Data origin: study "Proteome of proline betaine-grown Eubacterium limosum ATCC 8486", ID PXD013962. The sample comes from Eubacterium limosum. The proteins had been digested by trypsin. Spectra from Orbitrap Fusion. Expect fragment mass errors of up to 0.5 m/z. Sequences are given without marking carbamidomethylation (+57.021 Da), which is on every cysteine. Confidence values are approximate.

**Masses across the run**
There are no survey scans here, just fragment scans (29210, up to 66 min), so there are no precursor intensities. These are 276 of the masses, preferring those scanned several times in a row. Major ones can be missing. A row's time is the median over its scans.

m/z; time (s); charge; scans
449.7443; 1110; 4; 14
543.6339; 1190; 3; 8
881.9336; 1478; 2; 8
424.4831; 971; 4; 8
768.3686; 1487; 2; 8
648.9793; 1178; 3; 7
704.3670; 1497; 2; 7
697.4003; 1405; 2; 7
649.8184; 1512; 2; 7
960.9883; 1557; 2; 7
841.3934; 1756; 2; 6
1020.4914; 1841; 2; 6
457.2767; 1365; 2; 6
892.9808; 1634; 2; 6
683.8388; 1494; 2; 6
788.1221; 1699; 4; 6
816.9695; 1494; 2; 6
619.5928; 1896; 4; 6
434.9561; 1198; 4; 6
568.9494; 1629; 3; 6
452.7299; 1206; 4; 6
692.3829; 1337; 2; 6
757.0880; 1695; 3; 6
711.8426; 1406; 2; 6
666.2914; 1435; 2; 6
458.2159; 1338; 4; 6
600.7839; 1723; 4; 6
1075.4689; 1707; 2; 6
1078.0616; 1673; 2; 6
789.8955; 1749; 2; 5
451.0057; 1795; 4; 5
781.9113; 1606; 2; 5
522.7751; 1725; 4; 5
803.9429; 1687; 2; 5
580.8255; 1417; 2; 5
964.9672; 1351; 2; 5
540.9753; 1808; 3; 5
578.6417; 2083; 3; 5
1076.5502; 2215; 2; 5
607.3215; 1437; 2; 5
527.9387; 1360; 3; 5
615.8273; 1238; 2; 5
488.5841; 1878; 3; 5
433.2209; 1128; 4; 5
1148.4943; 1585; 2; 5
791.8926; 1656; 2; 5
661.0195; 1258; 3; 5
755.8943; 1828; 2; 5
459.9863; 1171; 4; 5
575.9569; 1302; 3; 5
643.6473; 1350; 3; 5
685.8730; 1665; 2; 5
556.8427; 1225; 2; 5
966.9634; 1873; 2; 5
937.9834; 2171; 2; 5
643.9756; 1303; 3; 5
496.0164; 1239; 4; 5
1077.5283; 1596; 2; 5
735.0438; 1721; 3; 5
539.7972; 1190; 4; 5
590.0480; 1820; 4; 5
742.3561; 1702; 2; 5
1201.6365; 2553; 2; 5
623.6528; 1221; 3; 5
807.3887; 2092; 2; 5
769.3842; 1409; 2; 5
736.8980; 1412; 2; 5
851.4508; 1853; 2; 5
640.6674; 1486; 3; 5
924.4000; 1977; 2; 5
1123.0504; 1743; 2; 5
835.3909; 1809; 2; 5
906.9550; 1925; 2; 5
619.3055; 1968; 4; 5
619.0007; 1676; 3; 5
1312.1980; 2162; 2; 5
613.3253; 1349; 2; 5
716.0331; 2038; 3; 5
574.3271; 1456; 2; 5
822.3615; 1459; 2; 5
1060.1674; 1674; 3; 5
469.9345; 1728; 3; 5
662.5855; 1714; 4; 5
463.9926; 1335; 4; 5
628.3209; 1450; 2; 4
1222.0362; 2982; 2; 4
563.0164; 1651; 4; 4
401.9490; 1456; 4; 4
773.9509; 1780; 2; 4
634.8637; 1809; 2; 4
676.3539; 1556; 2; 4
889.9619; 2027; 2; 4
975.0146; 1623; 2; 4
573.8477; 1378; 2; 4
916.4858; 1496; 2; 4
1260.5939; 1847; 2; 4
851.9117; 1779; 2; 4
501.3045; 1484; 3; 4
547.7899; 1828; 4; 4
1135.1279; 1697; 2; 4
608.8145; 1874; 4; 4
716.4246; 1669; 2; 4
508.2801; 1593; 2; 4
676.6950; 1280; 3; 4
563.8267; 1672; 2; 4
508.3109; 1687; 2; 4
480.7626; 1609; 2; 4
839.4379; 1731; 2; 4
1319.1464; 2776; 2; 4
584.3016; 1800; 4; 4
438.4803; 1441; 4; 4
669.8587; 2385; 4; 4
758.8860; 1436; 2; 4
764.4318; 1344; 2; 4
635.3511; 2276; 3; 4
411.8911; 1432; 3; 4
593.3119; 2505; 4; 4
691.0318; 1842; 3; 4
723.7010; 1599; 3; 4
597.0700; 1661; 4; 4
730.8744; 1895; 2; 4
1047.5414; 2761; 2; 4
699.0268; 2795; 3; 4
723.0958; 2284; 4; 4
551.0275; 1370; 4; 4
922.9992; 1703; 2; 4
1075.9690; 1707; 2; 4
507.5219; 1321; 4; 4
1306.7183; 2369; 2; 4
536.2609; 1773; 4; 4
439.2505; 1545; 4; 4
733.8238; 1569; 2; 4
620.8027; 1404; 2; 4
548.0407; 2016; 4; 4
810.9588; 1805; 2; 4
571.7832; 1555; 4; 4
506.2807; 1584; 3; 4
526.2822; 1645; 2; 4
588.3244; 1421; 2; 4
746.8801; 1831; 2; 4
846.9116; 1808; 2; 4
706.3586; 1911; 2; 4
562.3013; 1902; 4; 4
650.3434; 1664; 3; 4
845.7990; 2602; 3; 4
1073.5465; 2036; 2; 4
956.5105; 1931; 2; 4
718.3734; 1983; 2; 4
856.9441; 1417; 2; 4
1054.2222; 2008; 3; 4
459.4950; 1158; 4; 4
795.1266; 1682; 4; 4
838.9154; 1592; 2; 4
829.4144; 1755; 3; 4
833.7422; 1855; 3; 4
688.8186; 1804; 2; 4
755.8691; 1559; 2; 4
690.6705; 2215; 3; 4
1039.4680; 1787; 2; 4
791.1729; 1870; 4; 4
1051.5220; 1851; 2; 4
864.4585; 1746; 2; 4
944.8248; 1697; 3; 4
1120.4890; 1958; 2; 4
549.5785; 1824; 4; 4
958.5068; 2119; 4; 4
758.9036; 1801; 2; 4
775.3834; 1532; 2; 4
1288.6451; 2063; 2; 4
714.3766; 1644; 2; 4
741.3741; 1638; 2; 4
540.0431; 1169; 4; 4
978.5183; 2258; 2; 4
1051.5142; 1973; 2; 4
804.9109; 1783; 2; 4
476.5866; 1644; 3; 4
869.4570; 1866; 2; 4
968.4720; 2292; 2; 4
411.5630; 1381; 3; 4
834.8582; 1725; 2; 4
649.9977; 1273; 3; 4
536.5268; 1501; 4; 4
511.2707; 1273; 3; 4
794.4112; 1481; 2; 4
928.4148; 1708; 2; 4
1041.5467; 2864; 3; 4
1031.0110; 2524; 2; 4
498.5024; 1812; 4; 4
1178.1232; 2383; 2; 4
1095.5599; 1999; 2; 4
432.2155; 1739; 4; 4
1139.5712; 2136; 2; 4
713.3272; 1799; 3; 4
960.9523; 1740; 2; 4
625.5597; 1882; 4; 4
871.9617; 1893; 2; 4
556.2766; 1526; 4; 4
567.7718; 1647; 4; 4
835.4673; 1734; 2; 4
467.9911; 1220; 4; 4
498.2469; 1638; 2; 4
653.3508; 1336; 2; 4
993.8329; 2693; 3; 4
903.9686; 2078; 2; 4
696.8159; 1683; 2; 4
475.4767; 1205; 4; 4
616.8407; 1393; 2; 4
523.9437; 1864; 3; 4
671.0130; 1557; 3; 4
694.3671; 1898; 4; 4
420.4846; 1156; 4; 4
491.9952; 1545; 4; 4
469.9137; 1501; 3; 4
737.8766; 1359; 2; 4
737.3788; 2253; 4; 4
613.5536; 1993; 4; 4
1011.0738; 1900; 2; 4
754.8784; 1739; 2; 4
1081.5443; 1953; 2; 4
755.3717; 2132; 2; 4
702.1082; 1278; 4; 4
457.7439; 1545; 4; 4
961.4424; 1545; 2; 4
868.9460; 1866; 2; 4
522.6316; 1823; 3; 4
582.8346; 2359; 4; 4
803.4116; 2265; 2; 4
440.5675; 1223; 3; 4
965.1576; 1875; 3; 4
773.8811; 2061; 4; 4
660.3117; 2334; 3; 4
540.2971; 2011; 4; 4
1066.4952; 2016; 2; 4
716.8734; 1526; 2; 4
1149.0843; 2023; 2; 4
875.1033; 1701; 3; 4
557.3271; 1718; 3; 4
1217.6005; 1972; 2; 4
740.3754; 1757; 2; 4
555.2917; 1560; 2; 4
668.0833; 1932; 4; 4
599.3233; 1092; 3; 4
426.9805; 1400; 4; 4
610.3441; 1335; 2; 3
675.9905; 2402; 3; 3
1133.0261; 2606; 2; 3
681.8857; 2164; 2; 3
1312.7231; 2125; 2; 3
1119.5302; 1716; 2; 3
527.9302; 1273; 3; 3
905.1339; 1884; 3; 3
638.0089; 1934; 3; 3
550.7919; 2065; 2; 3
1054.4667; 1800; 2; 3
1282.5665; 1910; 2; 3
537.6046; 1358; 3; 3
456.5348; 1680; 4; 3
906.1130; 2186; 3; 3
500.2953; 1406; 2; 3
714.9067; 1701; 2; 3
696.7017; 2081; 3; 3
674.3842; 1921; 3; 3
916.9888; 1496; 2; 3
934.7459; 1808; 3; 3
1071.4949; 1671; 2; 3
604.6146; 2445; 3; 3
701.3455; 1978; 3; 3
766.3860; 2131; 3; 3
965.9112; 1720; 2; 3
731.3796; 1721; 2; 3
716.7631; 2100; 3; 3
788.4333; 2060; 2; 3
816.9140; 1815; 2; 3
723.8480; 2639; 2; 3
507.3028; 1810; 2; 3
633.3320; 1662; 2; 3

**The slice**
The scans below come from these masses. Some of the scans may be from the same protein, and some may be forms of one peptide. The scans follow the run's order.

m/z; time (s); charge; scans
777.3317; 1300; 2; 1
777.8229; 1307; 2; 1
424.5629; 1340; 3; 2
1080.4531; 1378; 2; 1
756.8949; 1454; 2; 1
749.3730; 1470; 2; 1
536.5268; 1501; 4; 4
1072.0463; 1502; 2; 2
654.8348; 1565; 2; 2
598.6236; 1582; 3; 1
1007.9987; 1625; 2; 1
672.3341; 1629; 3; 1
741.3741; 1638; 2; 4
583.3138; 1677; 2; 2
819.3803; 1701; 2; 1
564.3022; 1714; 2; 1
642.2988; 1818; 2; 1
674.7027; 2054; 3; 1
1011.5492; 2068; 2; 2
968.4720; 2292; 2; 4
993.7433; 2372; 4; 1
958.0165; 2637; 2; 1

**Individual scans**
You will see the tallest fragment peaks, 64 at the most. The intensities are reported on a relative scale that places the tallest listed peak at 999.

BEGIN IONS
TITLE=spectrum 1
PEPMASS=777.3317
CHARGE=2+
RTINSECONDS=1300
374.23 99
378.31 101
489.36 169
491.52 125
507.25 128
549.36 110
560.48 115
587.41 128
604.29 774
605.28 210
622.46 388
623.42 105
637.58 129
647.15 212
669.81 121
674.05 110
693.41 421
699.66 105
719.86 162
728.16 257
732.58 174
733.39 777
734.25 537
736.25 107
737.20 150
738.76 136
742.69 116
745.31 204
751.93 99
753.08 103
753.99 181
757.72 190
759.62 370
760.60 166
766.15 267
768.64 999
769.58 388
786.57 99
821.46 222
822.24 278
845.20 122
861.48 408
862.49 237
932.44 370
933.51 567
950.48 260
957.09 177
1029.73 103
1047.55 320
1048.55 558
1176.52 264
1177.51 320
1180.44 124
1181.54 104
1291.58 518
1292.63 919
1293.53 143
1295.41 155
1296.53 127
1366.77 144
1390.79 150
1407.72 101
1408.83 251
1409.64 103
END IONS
Assignments: 374.23 = y3 +NLK, 489.36 = y4 +D, 733.39 = y6 +ED, 861.48 = y7 +Q, 932.44 = y8 +A, 1047.55 = y9 +D, 1176.52 = y10 +E, 1291.58 = y11 +D, 728.16 = y12++ +Y, 378.31 = b3 +VYD, 507.25 = b4 +E, 622.46 = b5 +D, 693.41 = b6 +A, 821.46 = b7 +Q, 950.48 = b8 +E, 1180.44 = b10 +DD, 1407.72 = b12 +NL, 604.29 = y5 or b5-H2O, 768.64 = parent-H2O++, 623.42 = b5 M+1, 862.49 = y7 M+1, 1181.54 = b10 M+1
Candidate sequences:
  VYDEDAQEDDNLK (99%)
From: GTPase Der (der, A0AAC9W401)

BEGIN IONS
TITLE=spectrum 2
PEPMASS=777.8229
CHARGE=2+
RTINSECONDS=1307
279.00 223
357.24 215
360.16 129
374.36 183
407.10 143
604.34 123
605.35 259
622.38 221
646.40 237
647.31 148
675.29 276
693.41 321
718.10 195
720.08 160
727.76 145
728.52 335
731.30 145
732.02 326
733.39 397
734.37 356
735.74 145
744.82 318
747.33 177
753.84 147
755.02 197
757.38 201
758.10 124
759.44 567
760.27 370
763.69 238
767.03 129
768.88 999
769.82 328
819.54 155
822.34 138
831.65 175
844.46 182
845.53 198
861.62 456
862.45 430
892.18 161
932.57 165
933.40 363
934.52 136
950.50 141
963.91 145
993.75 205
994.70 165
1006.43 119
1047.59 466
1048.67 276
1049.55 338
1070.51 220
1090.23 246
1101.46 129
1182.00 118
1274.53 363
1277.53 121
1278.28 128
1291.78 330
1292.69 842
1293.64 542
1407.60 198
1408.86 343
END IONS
Compared with scan 1, this peptide measures about 0.98 Da heavier. Shared peaks include that scan's b5, b6, b8 and y12++.
Assignments: 605.35 = y5, 734.37 = y6 +E, 862.45 = y7 +Q, 933.40 = y8 +A, 1292.69 = y11 +DED, 728.52 = y12++ +Y, 622.38 = b5, 693.41 = b6 +A, 950.50 = b8 +QE, 1408.86 = b12, 357.24 = y3-H2O, 844.46 = y7-H2O, 845.53 = y7-NH3, 360.16 = b3-H2O, 604.34 = b5-H2O, 675.29 = b6-H2O, 932.57 = b8-H2O, 1277.53 = b11-H2O, 768.88 = parent-H2O++, 934.52 = y8 M+1, 1293.64 = y11 M+1
Candidate sequences:
  VYDEDAQEDDN(+0.98)LK (55%)
  VYDEDAQ(+0.98)EDDNLK (35%)
From: GTPase Der (der, A0AAC9W401)

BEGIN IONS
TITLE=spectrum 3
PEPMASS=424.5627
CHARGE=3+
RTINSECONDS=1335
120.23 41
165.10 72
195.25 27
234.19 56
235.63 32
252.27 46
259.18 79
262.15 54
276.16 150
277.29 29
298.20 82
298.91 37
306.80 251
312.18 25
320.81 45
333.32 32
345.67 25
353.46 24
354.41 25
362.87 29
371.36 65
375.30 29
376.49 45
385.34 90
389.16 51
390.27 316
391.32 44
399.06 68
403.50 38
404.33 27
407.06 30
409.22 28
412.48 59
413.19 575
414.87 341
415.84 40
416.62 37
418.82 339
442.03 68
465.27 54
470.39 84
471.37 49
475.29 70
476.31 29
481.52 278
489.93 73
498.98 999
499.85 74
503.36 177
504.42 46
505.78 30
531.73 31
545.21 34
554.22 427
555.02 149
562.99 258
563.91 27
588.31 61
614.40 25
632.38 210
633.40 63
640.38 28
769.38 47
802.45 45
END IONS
Assignments: 234.19 = y2 +SK, 390.27 = y4 +GV, 503.36 = y5 +L, 632.38 = y6 +E, 802.45 = y8 +GI, 498.98 = y10++ +GH, 562.99 = y11++ +Q, 276.16 = b2 +FQ, 640.38 = b6, 769.38 = b7 +E, 385.34 = b7++, 259.18 = b2-NH3, 470.39 = b9++ or y9++, 418.82 = parent-H2O+++, 391.32 = y4 M+1, 504.42 = y5 M+1, 633.40 = y6 M+1
Candidate sequences:
  FQGHGIELGVSK (99%)
From: V-type ATP synthase beta chain (atpB, A0AAC9QWZ0)

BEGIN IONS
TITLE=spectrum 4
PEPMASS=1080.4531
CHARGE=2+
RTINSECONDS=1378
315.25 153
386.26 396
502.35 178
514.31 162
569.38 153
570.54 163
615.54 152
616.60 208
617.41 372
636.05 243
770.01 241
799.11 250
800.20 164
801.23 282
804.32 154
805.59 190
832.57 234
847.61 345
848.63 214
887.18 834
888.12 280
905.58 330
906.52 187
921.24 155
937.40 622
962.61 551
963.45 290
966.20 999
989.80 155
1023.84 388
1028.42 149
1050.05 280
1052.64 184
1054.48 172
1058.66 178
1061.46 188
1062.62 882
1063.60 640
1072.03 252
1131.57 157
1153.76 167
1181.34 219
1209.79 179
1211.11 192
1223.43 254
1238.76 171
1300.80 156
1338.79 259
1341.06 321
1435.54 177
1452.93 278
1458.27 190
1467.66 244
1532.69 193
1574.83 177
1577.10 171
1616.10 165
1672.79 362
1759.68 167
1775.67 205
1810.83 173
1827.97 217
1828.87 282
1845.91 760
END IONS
Assignments: 315.25 = y3 +PAK, 386.26 = y4 +A, 514.31 = y5 +Q, 905.58 = y9, 962.61 = y10 +G, 1338.79 = y13 +DNF, 1452.93 = y14 +N, 1672.79 = y16 +GY, 1759.68 = y17 +S, 966.20 = y20++ +GGG, 1023.84 = y21++ +D, 937.40 = b10, 1532.69 = b16, 1845.91 = b19 +NQA, 804.32 = b9-H2O, 805.59 = b9-NH3, 1828.87 = b19-NH3, 906.52 = y9 M+1, 963.45 = y10 M+1
Candidate sequences:
  NDGGGSGYNDNFGGGYNQAPAK (99%)
From: Single-stranded DNA-binding protein (ssb, A0AAC9W251)

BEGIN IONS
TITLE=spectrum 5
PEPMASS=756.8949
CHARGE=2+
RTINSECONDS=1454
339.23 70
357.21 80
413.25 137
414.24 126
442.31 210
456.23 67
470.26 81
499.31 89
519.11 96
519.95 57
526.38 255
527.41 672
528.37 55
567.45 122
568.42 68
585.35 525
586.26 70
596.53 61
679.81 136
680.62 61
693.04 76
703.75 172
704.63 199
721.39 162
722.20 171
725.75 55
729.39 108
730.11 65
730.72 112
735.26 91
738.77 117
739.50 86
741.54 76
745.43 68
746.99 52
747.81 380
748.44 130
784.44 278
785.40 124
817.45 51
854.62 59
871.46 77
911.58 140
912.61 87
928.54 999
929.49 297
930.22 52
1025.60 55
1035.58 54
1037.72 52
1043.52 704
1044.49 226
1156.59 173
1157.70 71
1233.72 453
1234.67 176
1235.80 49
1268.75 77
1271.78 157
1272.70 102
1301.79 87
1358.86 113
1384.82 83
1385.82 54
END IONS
Assignments: 442.31 = y4, 784.44 = y7 +PMN, 871.46 = y8 +S, 928.54 = y9 +G, 1043.52 = y10 +N(+0.98), 1156.59 = y11 +I, 1271.78 = y12 +D, 1384.82 = y13 +L, 693.04 = y13++, 357.21 = b3 +KLD, 470.26 = b4 +I, 585.35 = b5 +N(+0.98), 729.39 = b7 +GS, 1025.60 = y10-H2O, 339.23 = b3-H2O, 567.45 = b5-H2O, 527.41 = b10-H2O++, 747.81 = parent-H2O++, 586.26 = b5 M+1, 785.40 = y7 M+1, 929.49 = y9 M+1, 1044.49 = y10 M+1, 1157.70 = y11 M+1, 1272.70 = y12 M+1, 1385.82 = y13 M+1
Candidate sequences:
  KLDIN(+0.98)GSPMNPVAR (99%)
From: V-type ATP synthase beta chain (atpB, A0AAC9QWZ0)

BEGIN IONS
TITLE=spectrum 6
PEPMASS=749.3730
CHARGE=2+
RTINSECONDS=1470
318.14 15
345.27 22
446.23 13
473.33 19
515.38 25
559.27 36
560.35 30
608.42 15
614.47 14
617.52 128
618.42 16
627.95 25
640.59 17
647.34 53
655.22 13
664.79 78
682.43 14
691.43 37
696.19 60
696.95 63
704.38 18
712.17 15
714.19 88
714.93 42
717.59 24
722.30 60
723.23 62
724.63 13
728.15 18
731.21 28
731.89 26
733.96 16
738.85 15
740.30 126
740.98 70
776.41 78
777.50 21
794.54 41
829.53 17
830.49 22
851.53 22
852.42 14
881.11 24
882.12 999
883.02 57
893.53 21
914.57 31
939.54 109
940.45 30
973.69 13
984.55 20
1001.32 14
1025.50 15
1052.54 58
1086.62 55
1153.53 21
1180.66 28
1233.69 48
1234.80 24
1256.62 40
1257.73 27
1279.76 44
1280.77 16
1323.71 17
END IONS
Assignments: 345.27 = y3 +GLR, 473.33 = y4 +Q, 560.35 = y5 +S, 647.34 = y6 +S, 776.41 = y7 +E, 939.54 = y8 +Y, 1052.54 = y9 +L, 1180.66 = y10 +Q, 1279.76 = y11 +V, 714.19 = y12++ +M(+15.99), 559.27 = b5, 722.30 = b6 +Y, 851.53 = b7 +E, 1025.50 = b9 +SS, 1153.53 = b10 +Q, 704.38 = b6-H2O, 740.30 = parent-H2O++, 777.50 = y7 M+1, 852.42 = b7 M+1, 940.45 = y8 M+1, 1280.77 = y11 M+1
Candidate sequences:
  AM(+15.99)VQLYESSQGLR (99%)
From: V-type ATP synthase beta chain (atpB, A0AAC9QWZ0)

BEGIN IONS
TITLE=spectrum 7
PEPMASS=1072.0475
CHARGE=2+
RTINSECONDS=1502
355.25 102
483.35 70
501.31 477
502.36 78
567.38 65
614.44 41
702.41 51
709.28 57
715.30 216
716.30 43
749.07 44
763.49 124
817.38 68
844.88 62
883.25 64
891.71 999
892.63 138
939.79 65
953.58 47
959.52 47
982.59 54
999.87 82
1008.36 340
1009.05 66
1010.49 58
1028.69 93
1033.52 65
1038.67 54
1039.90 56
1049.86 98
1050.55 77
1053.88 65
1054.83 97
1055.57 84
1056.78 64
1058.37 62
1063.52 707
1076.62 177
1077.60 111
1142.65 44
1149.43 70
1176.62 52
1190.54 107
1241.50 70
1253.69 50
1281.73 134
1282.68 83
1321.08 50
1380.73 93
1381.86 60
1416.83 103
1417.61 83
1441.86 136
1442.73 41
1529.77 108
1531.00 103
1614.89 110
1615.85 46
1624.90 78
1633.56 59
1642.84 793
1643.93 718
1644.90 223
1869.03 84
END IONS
Assignments: 501.31 = y4, 614.44 = y5 +I, 953.58 = y8 +PEI, 1010.49 = y9 +G, 1380.73 = y13, 891.71 = y17++, 763.49 = b7, 1076.62 = b10 +PTD, 567.38 = b11++ +G, 1190.54 = b12 +G, 1416.83 = b14 +PE, 1529.77 = b15 +I, 1642.84 = b16 +I, 1869.03 = b18 +PE, 483.35 = y4-H2O, 1050.55 = y10-NH3, 1058.37 = b10-H2O, 1624.90 = b16-H2O, 1614.89 = a16, 1063.52 = parent-H2O++, 502.36 = y4 M+1, 1077.60 = b10 M+1, 1381.86 = y13 M+1, 1643.93 = b16 M+1
Candidate sequences:
  VFDGMGRPTDGGPEIIPEKK (90%)
From: V-type ATP synthase beta chain (atpB, A0AAC9QWZ0)

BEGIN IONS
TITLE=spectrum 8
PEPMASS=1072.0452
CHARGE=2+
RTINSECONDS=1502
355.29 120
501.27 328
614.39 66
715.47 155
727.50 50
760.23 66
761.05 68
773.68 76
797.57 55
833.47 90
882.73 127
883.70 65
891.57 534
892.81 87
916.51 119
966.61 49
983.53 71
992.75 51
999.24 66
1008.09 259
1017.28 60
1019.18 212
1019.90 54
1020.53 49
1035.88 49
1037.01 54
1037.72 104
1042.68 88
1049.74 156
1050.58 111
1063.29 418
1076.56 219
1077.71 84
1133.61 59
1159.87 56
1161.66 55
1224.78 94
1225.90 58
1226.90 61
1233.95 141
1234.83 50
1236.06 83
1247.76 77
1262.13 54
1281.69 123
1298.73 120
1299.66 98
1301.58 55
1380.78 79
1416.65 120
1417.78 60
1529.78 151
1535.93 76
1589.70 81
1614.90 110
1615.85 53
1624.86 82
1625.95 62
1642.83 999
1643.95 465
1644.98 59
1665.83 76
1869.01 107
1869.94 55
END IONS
Same precursor as scan 7 and at about the same time. Recurring here: scan 7's b14, b15, b16, b18, y4, y5, y13 and y17++.
Assignments: 501.27 = y4, 614.39 = y5 +I, 727.50 = y6 +I, 1380.78 = y13, 797.57 = y15++ +GR, 891.57 = y17++ +GM, 1076.56 = b10, 1133.61 = b11 +G, 1416.65 = b14 +GPE, 1529.78 = b15 +I, 1642.83 = b16 +I, 1869.01 = b18 +PE, 999.24 = b19++ +K, 992.75 = y9-H2O, 1049.74 = y10-H2O, 882.73 = y17-H2O++, 1624.86 = b16-H2O, 1614.90 = a16, 1063.29 = parent-H2O++, 1077.71 = b10 M+1, 1417.78 = b14 M+1, 1643.95 = b16 M+1, 1869.94 = b18 M+1
Candidate sequences:
  VFDGMGRPTDGGPEIIPEKK (99%)
From: V-type ATP synthase beta chain (atpB, A0AAC9QWZ0)

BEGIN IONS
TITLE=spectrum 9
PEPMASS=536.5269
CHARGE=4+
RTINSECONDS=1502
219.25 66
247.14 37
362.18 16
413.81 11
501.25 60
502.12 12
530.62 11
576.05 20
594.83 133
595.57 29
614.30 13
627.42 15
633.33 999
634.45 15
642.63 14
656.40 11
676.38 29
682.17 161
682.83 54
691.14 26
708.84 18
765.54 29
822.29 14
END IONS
Assignments: 501.25 = y4, 691.14 = y13++, 594.83 = y17+++, 247.14 = b2 +VF, 595.57 = b12++, 765.54 = b15++ +PEI, 219.25 = a2, 633.33 = y18+++ or y12-H2O++, 682.17 = y19+++ or y13-H2O++, 502.12 = y4 M+1
Candidate sequences:
  VFDGMGRPTDGGPEIIPEKK (99%)
From: V-type ATP synthase beta chain (atpB, A0AAC9QWZ0)

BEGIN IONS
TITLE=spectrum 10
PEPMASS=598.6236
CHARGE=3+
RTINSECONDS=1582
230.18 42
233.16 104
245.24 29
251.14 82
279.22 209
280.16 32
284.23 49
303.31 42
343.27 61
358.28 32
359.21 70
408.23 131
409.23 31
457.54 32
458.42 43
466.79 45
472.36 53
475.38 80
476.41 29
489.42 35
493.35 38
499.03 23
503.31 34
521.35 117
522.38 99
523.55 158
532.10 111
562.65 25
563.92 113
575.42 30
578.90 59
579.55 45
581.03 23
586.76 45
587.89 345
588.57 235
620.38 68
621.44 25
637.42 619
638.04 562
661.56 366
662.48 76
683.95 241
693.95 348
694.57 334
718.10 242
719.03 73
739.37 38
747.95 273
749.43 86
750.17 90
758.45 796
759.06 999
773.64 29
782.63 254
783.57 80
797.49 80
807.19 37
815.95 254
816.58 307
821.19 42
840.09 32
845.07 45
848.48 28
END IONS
Assignments: 303.31 = y2 +KR, 489.42 = y4 +GE, 466.79 = y8++, 523.55 = y9++ +I, 587.89 = y10++ +E, 637.42 = y11++ +V, 693.95 = y12++ +L, 758.45 = y13++ +E, 815.95 = y14++ +D, 279.22 = b2 +YD, 408.23 = b3 +E, 521.35 = b4 +L, 620.38 = b5 +V, 749.43 = b6 +E, 503.31 = b4-H2O, 251.14 = a2, 409.23 = b3 M+1, 621.44 = b5 M+1
Candidate sequences:
  YDELVEIEQADGEKR (99%)
From: V-type ATP synthase beta chain (atpB, A0AAC9QWZ0)

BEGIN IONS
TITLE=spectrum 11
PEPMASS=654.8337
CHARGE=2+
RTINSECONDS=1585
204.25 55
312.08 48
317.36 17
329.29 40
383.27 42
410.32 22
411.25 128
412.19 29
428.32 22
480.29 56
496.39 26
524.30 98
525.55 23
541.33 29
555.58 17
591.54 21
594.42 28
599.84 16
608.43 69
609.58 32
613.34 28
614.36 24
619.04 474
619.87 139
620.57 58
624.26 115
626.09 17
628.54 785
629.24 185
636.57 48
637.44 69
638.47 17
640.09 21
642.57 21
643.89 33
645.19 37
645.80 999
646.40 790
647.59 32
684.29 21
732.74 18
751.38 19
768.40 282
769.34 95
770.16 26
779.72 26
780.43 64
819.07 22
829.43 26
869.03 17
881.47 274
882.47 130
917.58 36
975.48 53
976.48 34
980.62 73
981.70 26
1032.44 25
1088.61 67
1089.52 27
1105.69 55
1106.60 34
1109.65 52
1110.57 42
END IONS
Assignments: 204.25 = y2 +GK, 317.36 = y3 +L, 480.29 = y4 +Y, 608.43 = y5 +Q, 768.40 = y6 +C, 881.47 = y7 +I, 980.62 = y8 +V, 1109.65 = y9 +E, 329.29 = b3 +QAE, 428.32 = b4 +V, 541.33 = b5 +I, 829.43 = b7 +CQ, 1105.69 = b9 +YL, 751.38 = y6-NH3, 410.32 = b4-H2O, 411.25 = b4-NH3, 524.30 = b5-NH3, 684.29 = b6-NH3, 975.48 = b8-NH3, 1088.61 = b9-NH3, 645.80 = parent-H2O++, 412.19 = b4-NH3 M+1, 609.58 = y5 M+1, 769.34 = y6 M+1, 882.47 = y7 M+1, 976.48 = b8-NH3 M+1, 981.70 = y8 M+1, 1089.52 = b9-NH3 M+1, 1106.60 = b9 M+1, 1110.57 = y9 M+1
Candidate sequences:
  QAEVICQYLGK (99%)
From: Single-stranded DNA-binding protein (ssb, A0AAC9W251)

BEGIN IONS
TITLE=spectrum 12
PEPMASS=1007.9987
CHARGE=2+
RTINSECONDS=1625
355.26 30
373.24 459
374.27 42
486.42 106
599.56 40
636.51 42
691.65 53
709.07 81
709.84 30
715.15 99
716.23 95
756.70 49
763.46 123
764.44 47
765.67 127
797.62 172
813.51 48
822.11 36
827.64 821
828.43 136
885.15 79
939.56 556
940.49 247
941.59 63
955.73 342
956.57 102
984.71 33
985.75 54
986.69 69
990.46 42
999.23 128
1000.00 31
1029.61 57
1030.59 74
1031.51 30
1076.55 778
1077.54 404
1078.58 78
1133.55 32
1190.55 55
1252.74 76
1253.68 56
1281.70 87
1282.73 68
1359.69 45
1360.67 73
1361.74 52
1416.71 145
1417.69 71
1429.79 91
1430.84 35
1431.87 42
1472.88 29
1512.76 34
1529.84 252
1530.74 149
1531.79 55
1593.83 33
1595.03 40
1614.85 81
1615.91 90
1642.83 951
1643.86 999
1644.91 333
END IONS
Compared with scan 8, the neutral mass is about 128.09 Da lighter. Shared peaks include scan 8's b10, b11, b14, b15 and b16. Shifted by that mass, divided by the ion's charge: scan 8's y4 to 373.24 (y3 here), y5 to 486.42 (y4 here), y6 to 599.56 (y5 here), y13 to 1252.74 (y12 here), y17++ to 827.64 (y16++ here).
Assignments: 373.24 = y3 +PEK, 486.42 = y4 +I, 599.56 = y5 +I, 939.56 = y9, 1252.74 = y12 +PTD, 827.64 = y16++, 885.15 = y17++ +D, 763.46 = b7, 1076.55 = b10 +PTD, 1133.55 = b11 +G, 1190.55 = b12 +G, 1416.71 = b14 +PE, 709.07 = b14++, 1529.84 = b15 +I, 765.67 = b15++, 1642.83 = b16 +I, 355.26 = y3-H2O, 1512.76 = b15-NH3, 1614.85 = a16, 999.23 = parent-H2O++, 374.27 = y3 M+1, 764.44 = b7 M+1, 940.49 = y9 M+1, 1077.54 = b10 M+1, 1253.68 = y12 M+1, 1417.69 = b14 M+1, 1530.74 = b15 M+1, 1643.86 = b16 M+1
Candidate sequences:
  VFDGMGRPTDGGPEIIPEK (99%)
From: V-type ATP synthase beta chain (atpB, A0AAC9QWZ0)

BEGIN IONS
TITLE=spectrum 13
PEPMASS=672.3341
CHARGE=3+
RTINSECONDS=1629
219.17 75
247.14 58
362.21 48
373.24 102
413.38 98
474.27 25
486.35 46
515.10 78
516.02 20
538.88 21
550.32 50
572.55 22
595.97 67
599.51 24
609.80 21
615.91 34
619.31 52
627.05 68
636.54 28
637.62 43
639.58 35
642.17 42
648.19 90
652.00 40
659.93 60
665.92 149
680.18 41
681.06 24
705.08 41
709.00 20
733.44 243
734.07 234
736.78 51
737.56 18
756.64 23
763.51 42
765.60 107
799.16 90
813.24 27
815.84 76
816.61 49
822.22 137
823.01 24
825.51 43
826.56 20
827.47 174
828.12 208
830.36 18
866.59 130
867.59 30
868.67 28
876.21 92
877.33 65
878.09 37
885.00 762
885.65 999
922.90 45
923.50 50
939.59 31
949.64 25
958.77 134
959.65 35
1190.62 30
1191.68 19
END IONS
Same neutral mass as scan 12, at another charge and at about the same time. Shared peaks include scan 12's b12, b15++, y3, y4, y5, y9, y16++ and y17++.
Assignments: 373.24 = y3 +PEK, 486.35 = y4 +I, 599.51 = y5 +I, 825.51 = y7 +PE, 413.38 = y7++, 939.59 = y9 +GG, 627.05 = y12++ +PTD, 705.08 = y13++ +R, 733.44 = y14++ +G, 799.16 = y15++ +M, 827.47 = y16++ +G, 885.00 = y17++ +D, 958.77 = y18++ +F, 247.14 = b2 +VF, 362.21 = b3 +D, 550.32 = b5 +GM, 763.51 = b7 +GR, 538.88 = b10++ +PTD, 1190.62 = b12 +GG, 595.97 = b12++, 765.60 = b15++ +PEI, 822.22 = b16++ +I, 876.21 = y17-H2O++, 219.17 = a2, 826.56 = y7 M+1, 1191.68 = b12 M+1
Candidate sequences:
  VFDGMGRPTDGGPEIIPEK (99%)
From: V-type ATP synthase beta chain (atpB, A0AAC9QWZ0)

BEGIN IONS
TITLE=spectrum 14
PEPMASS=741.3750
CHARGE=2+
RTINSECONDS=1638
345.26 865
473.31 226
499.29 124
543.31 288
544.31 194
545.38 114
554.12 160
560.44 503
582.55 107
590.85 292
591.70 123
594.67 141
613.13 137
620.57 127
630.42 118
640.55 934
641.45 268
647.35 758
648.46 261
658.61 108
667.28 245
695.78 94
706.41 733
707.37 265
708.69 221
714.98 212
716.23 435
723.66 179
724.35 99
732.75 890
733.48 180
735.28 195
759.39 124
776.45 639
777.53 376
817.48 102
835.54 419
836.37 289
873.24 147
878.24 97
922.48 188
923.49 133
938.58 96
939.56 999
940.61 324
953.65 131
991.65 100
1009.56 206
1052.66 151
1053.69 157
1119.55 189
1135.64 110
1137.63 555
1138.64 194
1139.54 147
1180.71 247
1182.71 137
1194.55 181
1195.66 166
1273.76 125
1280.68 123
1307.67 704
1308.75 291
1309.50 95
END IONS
Compared with scan 6, this peptide measures about 16.00 Da lighter. Recurring here: scan 6's y3, y4, y5, y6, y7, y8, y9 and y10. Shifted by that mass: that scan's b5 to 543.31, b6 to 706.41, b7 to 835.54, b9 to 1009.56, b10 to 1137.63.
Assignments: 345.26 = y3 +GLR, 473.31 = y4 +Q, 560.44 = y5 +S, 647.35 = y6 +S, 776.45 = y7 +E, 939.56 = y8 +Y, 1052.66 = y9 +L, 1180.71 = y10 +Q, 590.85 = y10++, 640.55 = y11++ +V, 543.31 = b5, 706.41 = b6 +Y, 835.54 = b7 +E, 922.48 = b8 +S, 1009.56 = b9 +S, 1137.63 = b10 +Q, 1194.55 = b11 +G, 1307.67 = b12 +L, 759.39 = y7-NH3, 817.48 = b7-H2O, 1119.55 = b10-H2O, 732.75 = parent-H2O++, 648.46 = y6 M+1, 707.37 = b6 M+1, 777.53 = y7 M+1, 836.37 = b7 M+1, 923.49 = b8 M+1, 940.61 = y8 M+1, 1138.64 = b10 M+1, 1195.66 = b11 M+1, 1308.75 = b12 M+1
Candidate sequences:
  AMVQLYESSQGLR (99%)
From: V-type ATP synthase beta chain (atpB, A0AAC9QWZ0)

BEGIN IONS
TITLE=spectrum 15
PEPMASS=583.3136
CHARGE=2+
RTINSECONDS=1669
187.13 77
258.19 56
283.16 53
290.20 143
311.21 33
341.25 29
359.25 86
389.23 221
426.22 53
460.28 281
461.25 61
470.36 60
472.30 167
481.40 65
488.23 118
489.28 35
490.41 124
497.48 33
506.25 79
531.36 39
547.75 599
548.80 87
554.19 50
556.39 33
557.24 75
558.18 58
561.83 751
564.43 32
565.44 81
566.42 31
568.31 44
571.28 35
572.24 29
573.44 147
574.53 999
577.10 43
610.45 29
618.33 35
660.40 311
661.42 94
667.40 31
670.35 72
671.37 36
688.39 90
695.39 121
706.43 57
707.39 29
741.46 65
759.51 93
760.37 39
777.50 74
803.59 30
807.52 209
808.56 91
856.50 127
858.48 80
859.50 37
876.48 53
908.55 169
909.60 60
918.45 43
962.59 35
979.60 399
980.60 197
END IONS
Assignments: 290.20 = y2 +DR, 389.23 = y3 +V, 460.28 = y4 +A, 573.44 = y5 +L, 660.40 = y6 +S, 807.52 = y7 +F, 908.55 = y8 +T, 979.60 = y9 +A, 490.41 = y9++, 187.13 = b2 +SV, 258.19 = b3 +A, 359.25 = b4 +T, 506.25 = b5 +F, 706.43 = b7 +SL, 777.50 = b8 +A, 876.48 = b9 +V, 556.39 = y5-NH3, 962.59 = y9-NH3, 341.25 = b4-H2O, 488.23 = b5-H2O, 688.39 = b7-H2O, 759.51 = b8-H2O, 858.48 = b9-H2O, 574.53 = parent-H2O++, 461.25 = y4 M+1, 489.28 = b5-H2O M+1, 661.42 = y6 M+1, 707.39 = b7 M+1, 760.37 = b8-H2O M+1, 808.56 = y7 M+1, 859.50 = b9-H2O M+1, 909.60 = y8 M+1, 980.60 = y9 M+1
Candidate sequences:
  SVATFSLAVDR (99%)
From: Single-stranded DNA-binding protein (ssb, A0AAC9W251)

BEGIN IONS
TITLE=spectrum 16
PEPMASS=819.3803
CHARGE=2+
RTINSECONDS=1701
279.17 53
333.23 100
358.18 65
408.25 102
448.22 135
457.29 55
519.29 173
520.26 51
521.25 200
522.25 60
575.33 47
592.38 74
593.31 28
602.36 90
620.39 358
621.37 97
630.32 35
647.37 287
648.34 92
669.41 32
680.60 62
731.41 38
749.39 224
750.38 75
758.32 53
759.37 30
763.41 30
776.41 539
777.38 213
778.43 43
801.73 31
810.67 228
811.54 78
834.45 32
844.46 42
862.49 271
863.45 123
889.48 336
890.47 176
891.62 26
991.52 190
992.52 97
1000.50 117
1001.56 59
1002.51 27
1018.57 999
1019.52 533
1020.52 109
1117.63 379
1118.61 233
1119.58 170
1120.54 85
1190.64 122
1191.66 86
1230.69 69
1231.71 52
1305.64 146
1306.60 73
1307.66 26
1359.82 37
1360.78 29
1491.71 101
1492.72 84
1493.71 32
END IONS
Against scan 10, the neutral mass is about 156.10 Da lighter. Shared peaks include scan 10's b2, b3, b4, b5 and b6. Moved by the same mass, divided by the ion's charge: scan 10's y4 to 333.23 (y3 here), y13++ to 680.60 (y12++ here).
Assignments: 333.23 = y3 +GEK, 448.22 = y4 +D, 519.29 = y5 +A, 647.37 = y6 +Q, 776.41 = y7 +E, 889.48 = y8 +I, 1018.57 = y9 +E, 1117.63 = y10 +V, 1230.69 = y11 +L, 1359.82 = y12 +E, 680.60 = y12++, 279.17 = b2 +YD, 408.25 = b3 +E, 521.25 = b4 +L, 620.39 = b5 +V, 749.39 = b6 +E, 862.49 = b7 +I, 991.52 = b8 +E, 1119.58 = b9 +Q, 1190.64 = b10 +A, 1305.64 = b11 +D, 1491.71 = b13 +GE, 630.32 = y6-NH3, 758.32 = y7-H2O, 1000.50 = y9-H2O, 602.36 = b5-H2O, 731.41 = b6-H2O, 844.46 = b7-H2O, 592.38 = a5, 834.45 = a7, 810.67 = parent-H2O++, 520.26 = y5 M+1, 522.25 = b4 M+1, 621.37 = b5 M+1, 648.34 = y6 M+1, 750.38 = b6 M+1, 777.38 = y7 M+1, 863.45 = b7 M+1, 890.47 = y8 M+1, 992.52 = b8 M+1, 1019.52 = y9 M+1, 1118.61 = y10 M+1, 1120.54 = b9 M+1, 1191.66 = b10 M+1, 1231.71 = y11 M+1, 1306.60 = b11 M+1, 1360.78 = y12 M+1, 1492.72 = b13 M+1
Candidate sequences:
  YDELVEIEQADGEK (99%)
From: V-type ATP synthase beta chain (atpB, A0AAC9QWZ0)

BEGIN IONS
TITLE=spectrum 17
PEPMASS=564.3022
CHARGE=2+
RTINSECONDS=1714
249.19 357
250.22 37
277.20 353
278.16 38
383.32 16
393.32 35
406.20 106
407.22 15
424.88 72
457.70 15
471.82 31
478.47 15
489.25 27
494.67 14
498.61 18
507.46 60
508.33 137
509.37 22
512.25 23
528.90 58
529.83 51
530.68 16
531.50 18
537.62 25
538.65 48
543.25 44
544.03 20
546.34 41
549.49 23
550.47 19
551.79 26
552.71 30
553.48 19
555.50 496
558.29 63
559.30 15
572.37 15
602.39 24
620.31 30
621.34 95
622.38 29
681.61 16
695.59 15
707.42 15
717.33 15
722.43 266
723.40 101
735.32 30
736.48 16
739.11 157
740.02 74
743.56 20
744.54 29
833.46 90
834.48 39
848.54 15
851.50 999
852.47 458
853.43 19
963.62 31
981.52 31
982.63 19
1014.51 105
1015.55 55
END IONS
Assignments: 393.32 = y3 +FVK, 508.33 = y4 +D, 621.34 = y5 +I, 722.43 = y6 +T, 851.50 = y7 +E, 1014.51 = y8 +Y, 277.20 = b2 +IY, 406.20 = b3 +E, 620.31 = b5 +TI, 735.32 = b6 +D, 981.52 = b8 +FV, 833.46 = y7-H2O, 489.25 = b4-H2O, 602.39 = b5-H2O, 963.62 = b8-H2O, 249.19 = a2, 555.50 = parent-H2O++, 407.22 = b3 M+1, 509.37 = y4 M+1, 622.38 = y5 M+1, 723.40 = y6 M+1, 736.48 = b6 M+1, 852.47 = y7 M+1, 982.63 = b8 M+1, 1015.55 = y8 M+1
Candidate sequences:
  IYETIDFVK (99%)
From: GTPase Der (der, A0AAC9W401)

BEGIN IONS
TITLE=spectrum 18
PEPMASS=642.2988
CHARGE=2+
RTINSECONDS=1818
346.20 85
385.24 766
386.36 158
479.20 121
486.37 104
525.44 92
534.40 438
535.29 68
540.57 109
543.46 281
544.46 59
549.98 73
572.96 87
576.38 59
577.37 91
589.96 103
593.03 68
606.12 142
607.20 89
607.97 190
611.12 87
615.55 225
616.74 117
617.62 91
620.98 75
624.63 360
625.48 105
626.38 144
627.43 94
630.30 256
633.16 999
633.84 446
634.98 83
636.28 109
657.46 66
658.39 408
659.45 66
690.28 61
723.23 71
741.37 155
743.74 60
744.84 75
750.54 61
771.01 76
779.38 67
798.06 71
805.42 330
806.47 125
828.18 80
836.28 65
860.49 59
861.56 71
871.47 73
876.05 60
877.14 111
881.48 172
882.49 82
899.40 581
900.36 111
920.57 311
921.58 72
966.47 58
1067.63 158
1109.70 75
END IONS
Assignments: 385.24 = y3 +PIR, 486.37 = y4 +T, 543.46 = y5 +G, 658.39 = y6 +D, 805.42 = y7 +F, 920.57 = y8 +D, 1067.63 = y9 +F, 534.40 = y9++, 479.20 = b4, 626.38 = b5 +F, 741.37 = b6 +D, 899.40 = b8 +GT, 1109.70 = b10 +PI, 346.20 = b3-H2O, 723.23 = b6-H2O, 881.48 = b8-H2O, 871.47 = a8, 525.44 = y5-H2O or y9-H2O++, 633.16 = parent-H2O++, 386.36 = y3 M+1, 544.46 = y5 M+1, 659.45 = y6 M+1, 806.47 = y7 M+1, 882.49 = b8-H2O M+1, 900.36 = b8 M+1, 921.58 = y8 M+1
Candidate sequences:
  DTFDFDGTPIR (99%)
From: GTPase Der (der, A0AAC9W401)

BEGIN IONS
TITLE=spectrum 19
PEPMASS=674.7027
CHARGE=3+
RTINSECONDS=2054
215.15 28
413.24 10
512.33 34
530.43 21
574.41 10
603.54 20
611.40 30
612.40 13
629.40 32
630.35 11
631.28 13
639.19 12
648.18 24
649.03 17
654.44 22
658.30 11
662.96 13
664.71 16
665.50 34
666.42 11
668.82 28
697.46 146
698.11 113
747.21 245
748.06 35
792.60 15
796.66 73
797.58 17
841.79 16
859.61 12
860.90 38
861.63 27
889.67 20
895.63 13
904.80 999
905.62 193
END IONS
Assignments: 697.46 = y13++, 747.21 = y14++ +V, 904.80 = y17++ +SEV, 603.54 = y17+++, 215.15 = b2 +TI, 530.43 = b5 +SEV, 629.40 = b6 +V, 512.33 = b5-H2O, 630.35 = b6 M+1
Candidate sequences:
  TISEVVGPLMLVDHVEGVK (90%)
From: V-type ATP synthase beta chain (atpB, A0AAC9QWZ0)

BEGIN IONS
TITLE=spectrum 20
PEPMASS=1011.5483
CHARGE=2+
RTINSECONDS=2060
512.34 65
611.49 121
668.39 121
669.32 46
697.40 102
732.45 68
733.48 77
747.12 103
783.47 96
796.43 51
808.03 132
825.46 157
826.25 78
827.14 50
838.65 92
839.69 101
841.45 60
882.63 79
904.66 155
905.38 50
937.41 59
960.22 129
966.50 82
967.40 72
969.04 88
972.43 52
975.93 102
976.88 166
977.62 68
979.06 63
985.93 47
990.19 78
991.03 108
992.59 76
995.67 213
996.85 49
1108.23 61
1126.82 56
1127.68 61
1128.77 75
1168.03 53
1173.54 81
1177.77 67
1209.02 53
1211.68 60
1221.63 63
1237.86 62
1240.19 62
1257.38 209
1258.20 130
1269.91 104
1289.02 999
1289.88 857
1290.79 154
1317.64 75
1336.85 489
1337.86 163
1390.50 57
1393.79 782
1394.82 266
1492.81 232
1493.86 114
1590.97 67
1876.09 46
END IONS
Same neutral mass as scan 19, at another charge and at about the same time. The peaks in common include that scan's y13++, y14++ and y17++.
Assignments: 882.63 = y8, 995.67 = y9 +L, 1336.85 = y12 +PLM, 1393.79 = y13 +G, 697.40 = y13++, 1492.81 = y14 +V, 747.12 = y14++, 904.66 = y17++ +SEV, 1590.97 = b15, 1876.09 = b18 +EGV, 977.62 = y9-H2O, 512.34 = b5-H2O, 1211.68 = a12, 611.49 = y11-H2O++ or b6-H2O, 668.39 = y6 or b7-H2O, 783.47 = y7 or b8, 996.85 = y9 M+1, 1337.86 = y12 M+1, 1394.82 = y13 M+1, 1493.86 = y14 M+1
Candidate sequences:
  TISEVVGPLMLVDHVEGVK (99%)
From: V-type ATP synthase beta chain (atpB, A0AAC9QWZ0)

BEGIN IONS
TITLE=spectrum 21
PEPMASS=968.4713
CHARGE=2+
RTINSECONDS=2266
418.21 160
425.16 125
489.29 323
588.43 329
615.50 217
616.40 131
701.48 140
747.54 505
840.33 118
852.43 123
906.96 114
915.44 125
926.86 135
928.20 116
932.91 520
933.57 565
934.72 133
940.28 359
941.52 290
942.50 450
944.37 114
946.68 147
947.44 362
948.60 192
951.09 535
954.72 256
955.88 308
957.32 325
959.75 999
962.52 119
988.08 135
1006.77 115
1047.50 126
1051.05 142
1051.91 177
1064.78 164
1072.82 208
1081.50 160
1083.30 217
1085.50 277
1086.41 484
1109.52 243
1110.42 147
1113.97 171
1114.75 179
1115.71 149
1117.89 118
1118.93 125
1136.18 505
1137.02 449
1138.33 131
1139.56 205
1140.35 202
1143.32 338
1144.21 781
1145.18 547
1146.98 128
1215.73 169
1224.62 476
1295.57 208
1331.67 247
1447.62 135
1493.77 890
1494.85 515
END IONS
Assignments: 418.21 = y3 +WGR, 489.29 = y4 +A, 588.43 = y5 +V, 701.48 = y6 +I, 962.52 = y8 +FN, 1109.52 = y9 +F, 1224.62 = y10 +D, 1295.57 = y11 +A, 1493.77 = y13 +PT, 747.54 = y13++, 1447.62 = b13, 425.16 = b4-H2O, 1331.67 = b12-NH3, 959.75 = parent-H2O++, 1110.42 = y9 M+1, 1494.85 = y13 M+1
Candidate sequences:
  QEGQPTADFFNIVAWGR (99%)
From: Single-stranded DNA-binding protein (ssb, A0AAC9W251)

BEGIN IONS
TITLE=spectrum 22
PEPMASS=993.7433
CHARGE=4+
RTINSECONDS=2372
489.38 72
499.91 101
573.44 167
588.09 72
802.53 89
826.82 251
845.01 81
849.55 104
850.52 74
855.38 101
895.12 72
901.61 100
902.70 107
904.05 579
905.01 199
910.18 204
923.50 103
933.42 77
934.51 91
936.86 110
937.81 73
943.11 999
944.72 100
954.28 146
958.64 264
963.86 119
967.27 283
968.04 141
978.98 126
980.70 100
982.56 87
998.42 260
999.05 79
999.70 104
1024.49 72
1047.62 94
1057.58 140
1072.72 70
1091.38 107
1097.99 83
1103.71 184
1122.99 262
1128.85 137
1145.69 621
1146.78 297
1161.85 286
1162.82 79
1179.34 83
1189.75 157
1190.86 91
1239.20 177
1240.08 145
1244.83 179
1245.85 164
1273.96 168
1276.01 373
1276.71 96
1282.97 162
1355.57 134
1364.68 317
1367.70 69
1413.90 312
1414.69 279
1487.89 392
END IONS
Assignments: no assignments
Candidate sequences: unidentified

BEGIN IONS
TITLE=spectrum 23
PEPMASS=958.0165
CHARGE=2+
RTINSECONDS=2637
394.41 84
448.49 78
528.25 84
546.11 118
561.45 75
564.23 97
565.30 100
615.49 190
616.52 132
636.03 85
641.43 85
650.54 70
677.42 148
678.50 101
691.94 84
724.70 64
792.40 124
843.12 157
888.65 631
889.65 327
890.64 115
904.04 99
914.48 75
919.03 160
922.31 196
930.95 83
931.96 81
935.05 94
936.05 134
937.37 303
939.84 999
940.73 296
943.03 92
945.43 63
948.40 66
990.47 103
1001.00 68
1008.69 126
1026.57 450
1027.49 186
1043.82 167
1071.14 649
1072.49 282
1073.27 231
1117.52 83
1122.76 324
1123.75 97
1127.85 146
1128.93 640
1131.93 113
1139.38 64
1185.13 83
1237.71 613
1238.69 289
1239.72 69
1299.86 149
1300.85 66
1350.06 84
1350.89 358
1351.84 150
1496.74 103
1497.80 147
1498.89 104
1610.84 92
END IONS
Assignments: 565.30 = y5, 678.50 = y6 +L, 888.65 = y8 +PI, 1122.76 = y10 +YA, 1237.71 = y11 +D, 1350.89 = y12 +I, 1497.80 = y13 +F, 564.23 = b5, 677.42 = b6 +I, 792.40 = b7 +D, 1026.57 = b9 +YA, 1496.74 = b13, 948.40 = parent-H2O++, 889.65 = y8 M+1, 1027.49 = b9 M+1, 1123.75 = y10 M+1, 1238.69 = y11 M+1, 1351.84 = y12 M+1, 1498.89 = y13 M+1
Candidate sequences:
  DTLSFIDYAPILFISAK picked at isotope +1 (99%)
From: GTPase Der (der, A0AAC9W401)

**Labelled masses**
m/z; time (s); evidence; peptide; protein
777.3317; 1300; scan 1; VYDEDAQEDDNLK; der
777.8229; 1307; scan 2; VYDEDAQEDDN(+0.98)LK (site uncertain); der
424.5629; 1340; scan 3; FQGHGIELGVSK; atpB
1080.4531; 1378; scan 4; NDGGGSGYNDNFGGGYNQAPAK; ssb
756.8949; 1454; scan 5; KLDIN(+0.98)GSPMNPVAR; atpB
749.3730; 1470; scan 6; AM(+15.99)VQLYESSQGLR; atpB
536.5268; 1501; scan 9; VFDGMGRPTDGGPEIIPEKK; atpB
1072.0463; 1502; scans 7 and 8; VFDGMGRPTDGGPEIIPEKK; atpB
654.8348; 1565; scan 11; QAEVICQYLGK; ssb
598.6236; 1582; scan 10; YDELVEIEQADGEKR; atpB
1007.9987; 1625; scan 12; VFDGMGRPTDGGPEIIPEK; atpB
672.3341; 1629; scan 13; VFDGMGRPTDGGPEIIPEK; atpB
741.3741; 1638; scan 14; AMVQLYESSQGLR; atpB
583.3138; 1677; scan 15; SVATFSLAVDR; ssb
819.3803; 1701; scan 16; YDELVEIEQADGEK; atpB
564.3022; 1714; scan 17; IYETIDFVK; der
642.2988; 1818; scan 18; DTFDFDGTPIR; der
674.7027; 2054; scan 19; TISEVVGPLMLVDHVEGVK; atpB
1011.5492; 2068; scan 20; TISEVVGPLMLVDHVEGVK; atpB
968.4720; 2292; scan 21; QEGQPTADFFNIVAWGR; ssb
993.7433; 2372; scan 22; unknown; -
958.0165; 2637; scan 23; DTLSFIDYAPILFISAK picked at isotope +1; der

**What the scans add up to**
- Scans 1, 2, 17, 18 and 23: 4 peptides of GTPase Der (der, A0AAC9W401). These scans cover residues 167-179, 317-333, 341-349 and 421-431 of its 439 residues.
- Scans 3, 5, 6, 7, 8, 9, 10, 12, 13, 14, 16, 19 and 20: 8 peptides of V-type ATP synthase beta chain (atpB, A0AAC9QWZ0). These scans cover residues 7-40, 52-64, 72-83 and 89-121 of its 469 residues.
- Scans 4, 11, 15 and 21: 4 peptides of Single-stranded DNA-binding protein (ssb, A0AAC9W251). These scans cover residues 24-34, 38-65 and 105-126 of its 154 residues.